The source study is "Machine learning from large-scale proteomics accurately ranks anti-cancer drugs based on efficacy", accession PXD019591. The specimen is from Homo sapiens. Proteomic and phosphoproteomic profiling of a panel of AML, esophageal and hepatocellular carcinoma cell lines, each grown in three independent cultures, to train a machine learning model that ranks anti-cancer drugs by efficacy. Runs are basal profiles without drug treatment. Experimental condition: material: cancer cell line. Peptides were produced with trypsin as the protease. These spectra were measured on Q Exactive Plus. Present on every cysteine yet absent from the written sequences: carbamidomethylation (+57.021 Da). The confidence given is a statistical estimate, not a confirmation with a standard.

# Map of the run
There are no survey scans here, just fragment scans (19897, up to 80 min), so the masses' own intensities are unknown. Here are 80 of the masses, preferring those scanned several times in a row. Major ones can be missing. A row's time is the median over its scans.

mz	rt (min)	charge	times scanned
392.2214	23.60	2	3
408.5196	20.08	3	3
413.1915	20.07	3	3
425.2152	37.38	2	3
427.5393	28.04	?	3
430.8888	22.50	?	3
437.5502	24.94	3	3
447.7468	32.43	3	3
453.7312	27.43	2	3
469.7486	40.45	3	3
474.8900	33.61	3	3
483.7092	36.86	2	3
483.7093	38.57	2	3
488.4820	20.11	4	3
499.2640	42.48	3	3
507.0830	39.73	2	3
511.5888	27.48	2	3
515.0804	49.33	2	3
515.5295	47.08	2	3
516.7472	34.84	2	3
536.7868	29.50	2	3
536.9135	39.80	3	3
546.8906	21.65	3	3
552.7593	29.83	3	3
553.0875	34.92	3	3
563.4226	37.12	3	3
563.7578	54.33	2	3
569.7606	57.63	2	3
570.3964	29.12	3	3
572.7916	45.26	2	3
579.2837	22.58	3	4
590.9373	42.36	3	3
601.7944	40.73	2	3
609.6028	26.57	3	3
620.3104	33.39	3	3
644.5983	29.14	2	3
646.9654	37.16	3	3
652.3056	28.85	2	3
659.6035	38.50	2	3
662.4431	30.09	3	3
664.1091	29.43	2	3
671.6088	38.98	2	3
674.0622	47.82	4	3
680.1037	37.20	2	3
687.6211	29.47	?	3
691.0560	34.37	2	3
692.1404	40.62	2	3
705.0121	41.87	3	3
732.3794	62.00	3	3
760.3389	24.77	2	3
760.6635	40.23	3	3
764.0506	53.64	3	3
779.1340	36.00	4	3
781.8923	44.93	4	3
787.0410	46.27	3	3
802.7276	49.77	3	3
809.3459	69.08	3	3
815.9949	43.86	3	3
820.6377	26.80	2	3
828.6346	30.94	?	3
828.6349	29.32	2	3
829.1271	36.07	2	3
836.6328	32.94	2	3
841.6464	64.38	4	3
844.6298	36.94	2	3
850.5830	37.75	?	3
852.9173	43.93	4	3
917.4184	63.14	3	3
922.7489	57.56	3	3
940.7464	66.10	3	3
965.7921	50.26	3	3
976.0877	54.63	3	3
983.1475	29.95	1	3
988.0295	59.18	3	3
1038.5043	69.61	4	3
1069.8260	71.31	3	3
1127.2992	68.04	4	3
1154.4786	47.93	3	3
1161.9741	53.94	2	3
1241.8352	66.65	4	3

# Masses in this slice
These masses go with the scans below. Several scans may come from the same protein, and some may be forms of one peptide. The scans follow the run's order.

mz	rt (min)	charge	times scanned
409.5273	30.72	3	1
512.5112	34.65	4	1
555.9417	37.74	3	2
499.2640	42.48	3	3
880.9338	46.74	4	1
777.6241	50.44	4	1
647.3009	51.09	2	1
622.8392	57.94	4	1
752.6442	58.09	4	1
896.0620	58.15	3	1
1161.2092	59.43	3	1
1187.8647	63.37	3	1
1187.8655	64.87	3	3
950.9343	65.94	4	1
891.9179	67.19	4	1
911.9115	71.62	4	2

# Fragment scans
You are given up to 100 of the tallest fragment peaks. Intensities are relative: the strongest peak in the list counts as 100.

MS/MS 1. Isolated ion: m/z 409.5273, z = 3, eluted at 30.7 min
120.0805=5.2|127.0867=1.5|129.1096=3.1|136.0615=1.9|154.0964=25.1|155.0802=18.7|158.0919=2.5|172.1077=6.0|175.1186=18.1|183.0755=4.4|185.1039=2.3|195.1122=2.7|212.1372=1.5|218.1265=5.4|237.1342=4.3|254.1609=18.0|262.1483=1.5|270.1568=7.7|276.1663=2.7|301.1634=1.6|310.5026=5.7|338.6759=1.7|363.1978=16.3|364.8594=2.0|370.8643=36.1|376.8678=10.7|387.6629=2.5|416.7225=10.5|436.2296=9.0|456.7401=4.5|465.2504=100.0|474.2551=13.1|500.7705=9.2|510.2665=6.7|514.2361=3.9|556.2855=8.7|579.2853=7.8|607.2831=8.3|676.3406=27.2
What each peak is: y1 +R (175.1186); y2 +T (276.1663); y3 +S (363.1978); y4 +F (510.2665); y6++ +PS(ph) (387.6629); y8++ +PR (514.2361); y1-NH3 (158.0919); y5-H3PO4 (579.2853); y6-H3PO4 (676.3406); y6-H3PO4++ (338.6759); y7-H3PO4++ (416.7225); y8-H3PO4++ (465.2504); y9-H3PO4++ (500.7705); b2-NH3 (183.0755); b4-NH3 (436.2296); b4-H2O++ (218.1265); a2 (172.1077); parent-H3PO4+++ (376.8678); internal PR (254.1609); Imm-F (120.0805)
What it could be:
1. QAPRPS(ph)FSTR - confident

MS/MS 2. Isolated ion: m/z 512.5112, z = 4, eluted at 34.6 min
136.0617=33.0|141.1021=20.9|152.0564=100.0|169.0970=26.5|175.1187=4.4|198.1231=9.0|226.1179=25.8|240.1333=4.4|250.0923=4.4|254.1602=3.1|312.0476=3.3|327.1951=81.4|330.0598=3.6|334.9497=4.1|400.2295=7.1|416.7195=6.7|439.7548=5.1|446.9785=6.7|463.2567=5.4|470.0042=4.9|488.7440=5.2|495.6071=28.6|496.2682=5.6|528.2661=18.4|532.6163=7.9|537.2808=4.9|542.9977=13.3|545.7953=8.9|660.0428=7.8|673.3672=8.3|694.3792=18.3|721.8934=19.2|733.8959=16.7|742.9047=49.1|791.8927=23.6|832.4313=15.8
What each peak is: y1 +R (175.1187); y3 +PQ (400.2295); y5++ +PR (327.1951); y7++ +RS(ph) (488.7440); y13++ (791.8927); y13+++ (528.2661); b2 +AP (169.0970); b3 +A (240.1333); y7-H3PO4++ (439.7548); y9-H3PO4++ (545.7953); y12-H3PO4++ (694.3792); y13-H3PO4++ (742.9047); a2 (141.1021); internal PQ-CO (198.1231); internal PQ (226.1179); internal PR (254.1602)
What it could be:
1. APAPQPPSLPDRS(ph)PRPQR - confident

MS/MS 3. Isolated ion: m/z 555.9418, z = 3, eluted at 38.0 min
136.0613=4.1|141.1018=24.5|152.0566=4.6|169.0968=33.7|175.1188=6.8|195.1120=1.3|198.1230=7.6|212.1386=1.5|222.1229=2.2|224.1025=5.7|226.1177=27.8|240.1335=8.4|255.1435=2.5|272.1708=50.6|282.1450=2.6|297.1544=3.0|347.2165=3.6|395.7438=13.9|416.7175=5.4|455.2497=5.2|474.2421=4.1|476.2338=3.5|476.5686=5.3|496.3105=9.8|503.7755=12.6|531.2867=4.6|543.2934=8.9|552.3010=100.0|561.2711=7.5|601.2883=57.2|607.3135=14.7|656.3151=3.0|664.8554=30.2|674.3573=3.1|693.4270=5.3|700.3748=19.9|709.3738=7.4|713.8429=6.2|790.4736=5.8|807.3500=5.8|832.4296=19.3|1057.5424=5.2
Compared with scan 2, this peptide measures about 381.21 Da lighter. The peaks in common include that scan's b2, b3 and y1. Moved by the same mass, divided by the ion's charge: scan 2's y13++ to 601.2883 (y10++ here).
What each peak is: y1 +R (175.1188); y2 +P (272.1708); y6 (807.3500); y10++ (601.2883); y12++ +PQ (713.8429); y12+++ (476.2338); b2 +AP (169.0968); b3 +A (240.1335); y2-NH3 (255.1435); y6-H3PO4 (709.3738); y8-H3PO4++ (455.2497); y9-H3PO4++ (503.7755); y10-H3PO4++ (552.3010); y11-H2O++ (656.3151); y12-H3PO4++ (664.8554); y13-H3PO4++ (700.3748); b3-H2O (222.1229); a2 (141.1018); a3 (212.1386); internal PP (195.1120); internal PQ-CO (198.1230); internal PQ (226.1177); internal PPS (282.1450); internal APQ (297.1544); y12+++ M+1 (476.5686)
What it could be:
1. APAPQPPSLPDRS(ph)PR - confident

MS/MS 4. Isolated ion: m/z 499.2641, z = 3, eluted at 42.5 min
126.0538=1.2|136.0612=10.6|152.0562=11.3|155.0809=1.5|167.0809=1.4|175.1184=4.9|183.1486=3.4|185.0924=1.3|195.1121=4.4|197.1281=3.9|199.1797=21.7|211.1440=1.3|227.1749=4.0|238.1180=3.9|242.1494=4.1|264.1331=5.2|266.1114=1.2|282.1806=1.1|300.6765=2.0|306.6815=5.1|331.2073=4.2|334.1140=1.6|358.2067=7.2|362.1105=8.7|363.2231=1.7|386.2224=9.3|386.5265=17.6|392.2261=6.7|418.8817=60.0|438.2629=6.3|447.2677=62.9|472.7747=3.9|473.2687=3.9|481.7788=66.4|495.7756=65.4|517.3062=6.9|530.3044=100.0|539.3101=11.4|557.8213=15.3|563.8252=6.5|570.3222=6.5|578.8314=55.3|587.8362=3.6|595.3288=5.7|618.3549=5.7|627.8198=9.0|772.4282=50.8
What each peak is: y1 +R (175.1184); y5++ (306.6815); y6++ +L (363.2231); y8++ +PA (447.2677); y11++ +PPS(ph) (627.8198); y11+++ (418.8817); b3 +GAL (242.1494); y5-NH3 (595.3288); y8-H2O++ (438.2629); y9-H3PO4++ (481.7788); y10-H3PO4++ (530.3044); y11-H3PO4++ (578.8314); internal PS-H2O (167.0809); internal LP-CO (183.1486); internal PS (185.0924); internal PP (195.1121); internal LP (211.1440); internal ALP (282.1806); internal PPS(ph) (362.1105)
What it could be:
1. GALPPS(ph)PALPRPSR - confident

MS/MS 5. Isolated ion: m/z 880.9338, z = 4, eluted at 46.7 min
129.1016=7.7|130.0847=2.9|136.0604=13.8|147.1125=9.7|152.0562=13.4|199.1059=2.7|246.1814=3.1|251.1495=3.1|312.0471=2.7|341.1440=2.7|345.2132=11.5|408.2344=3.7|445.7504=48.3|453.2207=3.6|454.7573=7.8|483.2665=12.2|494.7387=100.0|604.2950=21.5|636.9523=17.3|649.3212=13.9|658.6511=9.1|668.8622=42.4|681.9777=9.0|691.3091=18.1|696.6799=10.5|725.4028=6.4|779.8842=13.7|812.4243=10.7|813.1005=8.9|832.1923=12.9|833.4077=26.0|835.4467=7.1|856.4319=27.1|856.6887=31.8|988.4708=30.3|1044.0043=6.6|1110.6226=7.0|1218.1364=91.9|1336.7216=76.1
What each peak is: y1 +K (147.1125); y3 +PT (345.2132); y10 (1110.6226); y12 +PE (1336.7216); y12++ (668.8622); y13++ +L (725.4028); y15++ +GY (835.4467); y22++ (1218.1364); y22+++ (812.4243); b8++ (453.2207); b17+++ (636.9523); b18+++ +Y (691.3091); y1-H2O (129.1016); y1-NH3 (130.0847); b5-H3PO4 (483.2665); b9-H3PO4 (988.4708); b9-H3PO4++ (494.7387); b19-H3PO4++ (1044.0043); parent-H3PO4++++ (856.4319); internal PT (199.1059); internal PEN (341.1440); parent-H3PO4++++ M+1 (856.6887)
What it could be:
1. VASRS(ph)PART(ph)PPASLYHGYLPENGVLRPEPTK - leaning
2. VAS(ph)RSPART(ph)PPASLYHGYLPENGVLRPEPTK - doubtful

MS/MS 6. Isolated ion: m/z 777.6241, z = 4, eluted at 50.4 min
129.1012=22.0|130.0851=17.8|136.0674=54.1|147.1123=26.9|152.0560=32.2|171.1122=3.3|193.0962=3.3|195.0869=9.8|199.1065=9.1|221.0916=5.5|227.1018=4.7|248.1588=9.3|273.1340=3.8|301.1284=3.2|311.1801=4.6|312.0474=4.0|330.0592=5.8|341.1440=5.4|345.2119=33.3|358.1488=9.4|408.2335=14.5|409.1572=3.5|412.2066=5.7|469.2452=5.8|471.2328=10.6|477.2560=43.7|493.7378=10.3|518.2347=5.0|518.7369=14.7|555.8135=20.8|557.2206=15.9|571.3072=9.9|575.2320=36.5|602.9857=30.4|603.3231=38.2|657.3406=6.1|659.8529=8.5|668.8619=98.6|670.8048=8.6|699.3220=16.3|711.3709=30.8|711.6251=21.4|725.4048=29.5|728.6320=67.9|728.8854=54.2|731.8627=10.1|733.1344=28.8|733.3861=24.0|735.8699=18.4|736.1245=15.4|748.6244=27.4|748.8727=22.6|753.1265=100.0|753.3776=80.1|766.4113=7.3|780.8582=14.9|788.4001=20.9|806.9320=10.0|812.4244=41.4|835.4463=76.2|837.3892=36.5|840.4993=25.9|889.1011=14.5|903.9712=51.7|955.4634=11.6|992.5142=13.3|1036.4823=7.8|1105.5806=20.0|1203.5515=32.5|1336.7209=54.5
What each peak is: y1 +K (147.1123); y2 +T (248.1588); y3 +P (345.2119); y5 +PE (571.3072); y10++ (555.8135); y12 +PE (1336.7209); y12++ (668.8619); y13++ +L (725.4048); y14++ +Y (806.9320); y15++ +G (835.4463); y16++ +H (903.9712); y16+++ (602.9857); y17+++ +Y (657.3406); y22+++ (812.4244); y26++++ (735.8699); y1-H2O (129.1012); y1-NH3 (130.0851); y12-H2O++ (659.8529); b5-H3PO4 (575.2320); b11-H3PO4 (1203.5515); b12-H3PO4++ (670.8048); b13-H3PO4++ (699.3220); b14-H3PO4++ (780.8582); b15-H3PO4++ (837.3892); parent-H3PO4++++ (753.1265); internal PT-CO (171.1122); internal GY-CO (193.0962); internal HG (195.0869); internal PT (199.1065); internal GY (221.0916); internal PE (227.1018); internal YH-CO (273.1340); internal YH (301.1284); internal PEN (341.1440); internal YHG (358.1488); internal ART(ph) (409.1572); internal LYHG (471.2328); y16+++ M+1 (603.3231); y26++++ M+1 (736.1245); parent-H3PO4++++ M+1 (753.3776)
What it could be:
1. S(ph)PART(ph)PPASLYHGYLPENGVLRPEPTK - fairly confident

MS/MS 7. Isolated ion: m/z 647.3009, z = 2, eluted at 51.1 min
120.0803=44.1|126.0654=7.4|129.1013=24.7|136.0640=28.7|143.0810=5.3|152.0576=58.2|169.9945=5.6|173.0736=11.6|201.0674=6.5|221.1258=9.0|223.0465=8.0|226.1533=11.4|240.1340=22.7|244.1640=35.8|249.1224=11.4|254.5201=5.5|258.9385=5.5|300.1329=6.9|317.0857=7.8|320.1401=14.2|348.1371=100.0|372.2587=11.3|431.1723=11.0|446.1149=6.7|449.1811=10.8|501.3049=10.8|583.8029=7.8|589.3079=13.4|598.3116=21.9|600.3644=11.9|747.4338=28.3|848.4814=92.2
What each peak is: y2 +PK (244.1640); y3 +K (372.2587); y4 +E (501.3049); y5 +V (600.3644); y6 +F (747.4338); y7 +T (848.4814); b3 +S(ph)MF (446.1149); y1-H2O (129.1013); y2-H2O (226.1533); b2-H3PO4 (201.0674); b3-H3PO4 (348.1371); b4-H3PO4 (449.1811); parent-H3PO4++ (598.3116); internal FT-CO (221.1258); internal FT (249.1224); Imm-F (120.0803)
What it could be:
1. S(ph)MFTFVEKPK - confident

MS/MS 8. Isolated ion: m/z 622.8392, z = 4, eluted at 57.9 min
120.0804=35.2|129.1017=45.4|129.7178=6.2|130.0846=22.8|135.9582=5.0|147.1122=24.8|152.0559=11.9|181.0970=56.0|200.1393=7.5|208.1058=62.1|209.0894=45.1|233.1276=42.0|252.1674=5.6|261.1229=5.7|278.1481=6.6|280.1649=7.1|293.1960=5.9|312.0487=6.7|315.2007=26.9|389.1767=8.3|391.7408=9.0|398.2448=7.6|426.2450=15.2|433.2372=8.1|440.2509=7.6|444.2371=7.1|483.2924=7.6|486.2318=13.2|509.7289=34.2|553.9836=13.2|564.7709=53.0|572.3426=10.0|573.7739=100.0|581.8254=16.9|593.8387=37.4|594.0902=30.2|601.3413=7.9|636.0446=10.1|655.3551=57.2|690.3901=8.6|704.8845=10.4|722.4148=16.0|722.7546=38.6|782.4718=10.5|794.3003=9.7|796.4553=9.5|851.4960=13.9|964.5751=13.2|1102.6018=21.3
What each peak is: y1 +K (147.1122); y3 +PA (315.2007); y4 +E (444.2371); y5 +K (572.3426); y7 +PI (782.4718); y7++ (391.7408); b4 (486.2318); y1-H2O (129.1017); y1-NH3 (130.0846); y2-H2O (200.1393); y8-H3PO4 (851.4960); y8-H3PO4++ (426.2450); y9-H3PO4 (964.5751); b2-H2O (208.1058); b2-NH3 (209.0894); b7-H2O++ (433.2372); b10-H2O++ (581.8254); b11-H2O++ (655.3551); b12-H2O++ (704.8845); internal PYQ (389.1767); Imm-F (120.0804)
What it could be:
1. QPPYQLRPSLFVLS(ph)PIKEPAK - leaning
2. QPPYQLRPS(ph)LFVLSPIKEPAK - doubtful

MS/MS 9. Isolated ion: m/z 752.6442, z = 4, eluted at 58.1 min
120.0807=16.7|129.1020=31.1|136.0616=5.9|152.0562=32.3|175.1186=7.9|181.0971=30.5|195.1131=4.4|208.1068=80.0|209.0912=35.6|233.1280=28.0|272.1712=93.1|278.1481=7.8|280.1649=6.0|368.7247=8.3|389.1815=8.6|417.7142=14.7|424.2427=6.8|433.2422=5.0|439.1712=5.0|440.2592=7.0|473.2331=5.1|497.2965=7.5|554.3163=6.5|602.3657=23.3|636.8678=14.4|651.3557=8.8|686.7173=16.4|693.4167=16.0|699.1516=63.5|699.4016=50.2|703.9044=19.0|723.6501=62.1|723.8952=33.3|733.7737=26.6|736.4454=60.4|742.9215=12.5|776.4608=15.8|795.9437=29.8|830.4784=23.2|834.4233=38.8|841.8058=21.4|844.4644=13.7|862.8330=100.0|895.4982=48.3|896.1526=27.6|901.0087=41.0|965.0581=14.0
What each peak is: y1 +R (175.1186); y2 +P (272.1712); y3 +S(ph) (439.1712); y7 (834.4233); y7++ (417.7142); y11++ (651.3557); y4-H3PO4 (440.2592); y7-H3PO4 (736.4454); y7-H3PO4++ (368.7247); y8-H2O++ (473.2331); y9-H3PO4++ (497.2965); y11-H3PO4++ (602.3657); b2-H2O (208.1068); b2-NH3 (209.0912); b7-H2O++ (433.2422); internal PYQ (389.1815); Imm-F (120.0807)
What it could be:
1. QPPYQLRPSLFVLS(ph)PIKEPAKVS(ph)PR - leaning
2. QPPYQLRPS(ph)LFVLSPIKEPAKVS(ph)PR - doubtful
3. QPPY(ph)QLRPSLFVLSPIKEPAKVS(ph)PR - doubtful

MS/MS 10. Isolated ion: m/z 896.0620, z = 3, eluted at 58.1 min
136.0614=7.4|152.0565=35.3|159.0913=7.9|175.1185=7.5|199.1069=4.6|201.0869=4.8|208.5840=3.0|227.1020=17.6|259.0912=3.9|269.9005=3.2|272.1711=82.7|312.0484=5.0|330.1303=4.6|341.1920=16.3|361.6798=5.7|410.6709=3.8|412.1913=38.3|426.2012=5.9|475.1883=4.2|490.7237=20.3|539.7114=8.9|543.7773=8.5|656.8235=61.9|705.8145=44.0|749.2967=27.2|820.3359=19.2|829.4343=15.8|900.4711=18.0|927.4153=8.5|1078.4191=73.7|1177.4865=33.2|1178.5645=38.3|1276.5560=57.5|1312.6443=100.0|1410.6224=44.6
What each peak is: y1 +R (175.1185); y2 +P (272.1711); y7 (927.4153); y11 (1410.6224); y11++ (705.8145); b7 (749.2967); b8 +A (820.3359); b8++ (410.6709); b9++ +E (475.1883); b10 +E (1078.4191); b10++ (539.7114); b11 +V (1177.4865); b12 +V (1276.5560); y3-H3PO4 (341.1920); y7-H3PO4 (829.4343); y8-H3PO4 (900.4711); y9-H3PO4++ (543.7773); y11-H3PO4 (1312.6443); y11-H3PO4++ (656.8235); b4-H3PO4 (412.1913); b8-H3PO4++ (361.6798); b9-H3PO4++ (426.2012); b10-H3PO4++ (490.7237); internal PE-CO (199.1069); internal AE (201.0869); internal PE (227.1020); internal EE (259.0912); internal AEE (330.1303); Imm-W (159.0913)
What it could be:
1. DRAS(ph)PAAAEEVVPEWASCLKS(ph)PR - confident

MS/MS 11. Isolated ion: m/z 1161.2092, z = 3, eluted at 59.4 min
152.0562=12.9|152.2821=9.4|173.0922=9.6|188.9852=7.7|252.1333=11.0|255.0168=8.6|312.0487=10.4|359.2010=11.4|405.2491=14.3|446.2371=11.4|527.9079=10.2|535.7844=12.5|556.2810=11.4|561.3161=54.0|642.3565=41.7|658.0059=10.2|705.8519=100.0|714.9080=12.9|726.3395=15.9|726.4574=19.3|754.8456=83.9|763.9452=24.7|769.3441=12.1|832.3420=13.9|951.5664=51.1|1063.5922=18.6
What each peak is: y3 +PSR (359.2010); y4 +S (446.2371); y6 +PV (642.3565); y14++ (754.8456); y14-H3PO4++ (705.8519); internal TA (173.0922)
What it could be:
1. SSPGLYTSPGQDSLQPTAVSPPYGGDIS(ph)PVSPSR - tentative

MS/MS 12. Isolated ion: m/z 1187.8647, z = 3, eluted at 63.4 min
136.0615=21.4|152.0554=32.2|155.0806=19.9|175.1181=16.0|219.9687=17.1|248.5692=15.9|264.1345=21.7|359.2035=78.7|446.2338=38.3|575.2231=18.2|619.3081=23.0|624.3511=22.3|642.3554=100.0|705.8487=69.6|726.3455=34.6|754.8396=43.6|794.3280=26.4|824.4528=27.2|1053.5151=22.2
What each peak is: y1 +R (175.1181); y3 +PS (359.2035); y4 +S (446.2338); y6 +PV (642.3554); y14++ (754.8396); y8-H3PO4 (824.4528); y14-H3PO4++ (705.8487); internal PG (155.0806)
What it could be:
1. SSPGLYTS(ph)PGQDSLQPTAVSPPYGGDIS(ph)PVSPSR - doubtful
2. SS(ph)PGLYTSPGQDSLQPTAVSPPYGGDIS(ph)PVSPSR - doubtful

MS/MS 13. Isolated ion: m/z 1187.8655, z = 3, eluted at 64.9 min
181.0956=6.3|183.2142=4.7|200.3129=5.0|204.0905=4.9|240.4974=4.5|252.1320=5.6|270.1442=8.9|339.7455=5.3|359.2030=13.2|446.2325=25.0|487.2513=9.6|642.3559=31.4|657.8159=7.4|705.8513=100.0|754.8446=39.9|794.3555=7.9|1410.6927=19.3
What each peak is: y3 +PSR (359.2030); y4 +S (446.2325); y6 +PV (642.3559); y14++ (754.8446); y14-H3PO4 (1410.6927); y14-H3PO4++ (705.8513); internal PTA-H2O (252.1320); internal PTA (270.1442)
What it could be:
1. SS(ph)PGLYTSPGQDSLQPTAVSPPYGGDIS(ph)PVSPSR - doubtful
2. SSPGLYTS(ph)PGQDSLQPTAVSPPYGGDIS(ph)PVSPSR - doubtful
3. S(ph)SPGLYTSPGQDSLQPTAVSPPYGGDIS(ph)PVSPSR - doubtful

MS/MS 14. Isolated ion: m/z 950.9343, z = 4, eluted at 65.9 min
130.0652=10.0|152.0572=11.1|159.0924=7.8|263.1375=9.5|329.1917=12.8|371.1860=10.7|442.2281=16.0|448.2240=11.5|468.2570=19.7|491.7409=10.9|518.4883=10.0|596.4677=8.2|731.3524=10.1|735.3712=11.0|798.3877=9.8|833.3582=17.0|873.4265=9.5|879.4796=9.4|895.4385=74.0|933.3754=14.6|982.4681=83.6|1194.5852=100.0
What each peak is: y3 +PGR (329.1917); y6++ +PWE (371.1860); y7 +G (798.3877); y8 +P (895.4385); y8++ (448.2240); y9 +S (982.4681); y9++ (491.7409); b4-H3PO4 (468.2570); b7-H3PO4 (833.3582); Imm-W (159.0924)
What it could be:
1. RES(ph)LPTS(ph)PPWTPGASRPPSSLDGWVSPGPWEPGR - doubtful
2. RES(ph)LPT(ph)SPPWTPGASRPPSSLDGWVSPGPWEPGR - doubtful
3. RES(ph)LPTSPPWT(ph)PGASRPPSSLDGWVSPGPWEPGR - doubtful

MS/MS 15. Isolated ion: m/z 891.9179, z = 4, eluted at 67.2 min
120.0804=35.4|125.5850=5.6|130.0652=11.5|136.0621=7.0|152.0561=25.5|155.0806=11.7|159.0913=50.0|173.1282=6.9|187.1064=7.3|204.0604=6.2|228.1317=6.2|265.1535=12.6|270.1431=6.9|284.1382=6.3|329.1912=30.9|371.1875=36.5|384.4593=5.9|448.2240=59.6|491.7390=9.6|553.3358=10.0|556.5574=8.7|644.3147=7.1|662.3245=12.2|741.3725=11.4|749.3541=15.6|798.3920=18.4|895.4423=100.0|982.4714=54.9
What each peak is: y3 +PGR (329.1912); y5 +WE (644.3147); y6 +P (741.3725); y6++ (371.1875); y7 +G (798.3920); y8 +P (895.4423); y8++ (448.2240); y9 +S (982.4714); y9++ (491.7390); internal PG (155.0806); internal VS (187.1064); internal PW (284.1382); Imm-W (159.0913)
What it could be:
1. ESLPTS(ph)PPWTPGASRPPSSLDGWVSPGPWEPGR - doubtful
2. ESLPTSPPWT(ph)PGASRPPSSLDGWVSPGPWEPGR - doubtful
3. ES(ph)LPTSPPWTPGASRPPSSLDGWVSPGPWEPGR - doubtful
4. ESLPT(ph)SPPWTPGASRPPSSLDGWVSPGPWEPGR - doubtful

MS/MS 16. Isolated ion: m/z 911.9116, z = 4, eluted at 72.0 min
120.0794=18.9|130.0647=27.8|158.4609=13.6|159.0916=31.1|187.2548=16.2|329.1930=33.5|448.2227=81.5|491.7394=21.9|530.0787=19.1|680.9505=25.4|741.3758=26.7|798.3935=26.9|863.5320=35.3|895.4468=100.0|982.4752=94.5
What each peak is: y3 +PGR (329.1930); y6 +PWE (741.3758); y7 +G (798.3935); y8 +P (895.4468); y8++ (448.2227); y9 +S (982.4752); y9++ (491.7394); Imm-W (159.0916)
What it could be:
1. ESLPTS(ph)PPWT(ph)PGASRPPSSLDGWVSPGPWEPGR - doubtful
2. ESLPTS(ph)PPWTPGASRPPSS(ph)LDGWVSPGPWEPGR - doubtful
3. ESLPTS(ph)PPWTPGASRPPS(ph)SLDGWVSPGPWEPGR - doubtful
4. ESLPTS(ph)PPWTPGAS(ph)RPPSSLDGWVSPGPWEPGR - doubtful

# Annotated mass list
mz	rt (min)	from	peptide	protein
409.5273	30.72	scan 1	QAPRPS(ph)FSTR	SYNPO (or a close relative)
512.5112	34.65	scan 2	APAPQPPSLPDRS(ph)PRPQR	SYNPO (or a close relative)
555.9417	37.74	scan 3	APAPQPPSLPDRS(ph)PR	SYNPO (or a close relative)
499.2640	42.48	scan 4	GALPPS(ph)PALPRPSR	SYNPO (or a close relative)
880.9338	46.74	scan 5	VASRS(ph)PART(ph)PPASLYHGYLPENGVLRPEPTK (site uncertain)	SYNPO (or a close relative)
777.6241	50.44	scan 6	S(ph)PART(ph)PPASLYHGYLPENGVLRPEPTK	SYNPO (or a close relative)
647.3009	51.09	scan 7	S(ph)MFTFVEKPK	SYNPO (or a close relative)
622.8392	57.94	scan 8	QPPYQLRPSLFVLS(ph)PIKEPAK (site uncertain)	SYNPO (or a close relative)
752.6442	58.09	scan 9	QPPYQLRPSLFVLS(ph)PIKEPAKVS(ph)PR (site uncertain)	SYNPO (or a close relative)
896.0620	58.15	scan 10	DRAS(ph)PAAAEEVVPEWASCLKS(ph)PR	SYNPO (or a close relative)
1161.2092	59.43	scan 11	SSPGLYTSPGQDSLQPTAVSPPYGGDIS(ph)PVSPSR (uncertain)	SYNPO (or a close relative), if the peptide is right
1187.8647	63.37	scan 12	SSPGLYTS(ph)PGQDSLQPTAVSPPYGGDIS(ph)PVSPSR (only a guess)	SYNPO (or a close relative), if the peptide is right
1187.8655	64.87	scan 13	SS(ph)PGLYTSPGQDSLQPTAVSPPYGGDIS(ph)PVSPSR (only a guess)	SYNPO (or a close relative), if the peptide is right
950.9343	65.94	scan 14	RES(ph)LPTS(ph)PPWTPGASRPPSSLDGWVSPGPWEPGR (only a guess)	SYNPO, if the peptide is right
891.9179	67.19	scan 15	ESLPTS(ph)PPWTPGASRPPSSLDGWVSPGPWEPGR (only a guess)	SYNPO, if the peptide is right
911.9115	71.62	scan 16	ESLPTS(ph)PPWT(ph)PGASRPPSSLDGWVSPGPWEPGR (only a guess)	SYNPO, if the peptide is right

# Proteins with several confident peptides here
- Scans 1, 2, 3, 4, 5, 6, 7, 8, 9 and 10: 10 peptides of Isoform 2 of Synaptopodin (SYNPO, Q8N3V7-2). These scans cover residues 269-286, 379-388, 438-460, 531-586, 605-618 and 660-669 of its 903 residues. Each could also come from a close relative. Scans 11, 12, 13, 14, 15 and 16 may belong here too.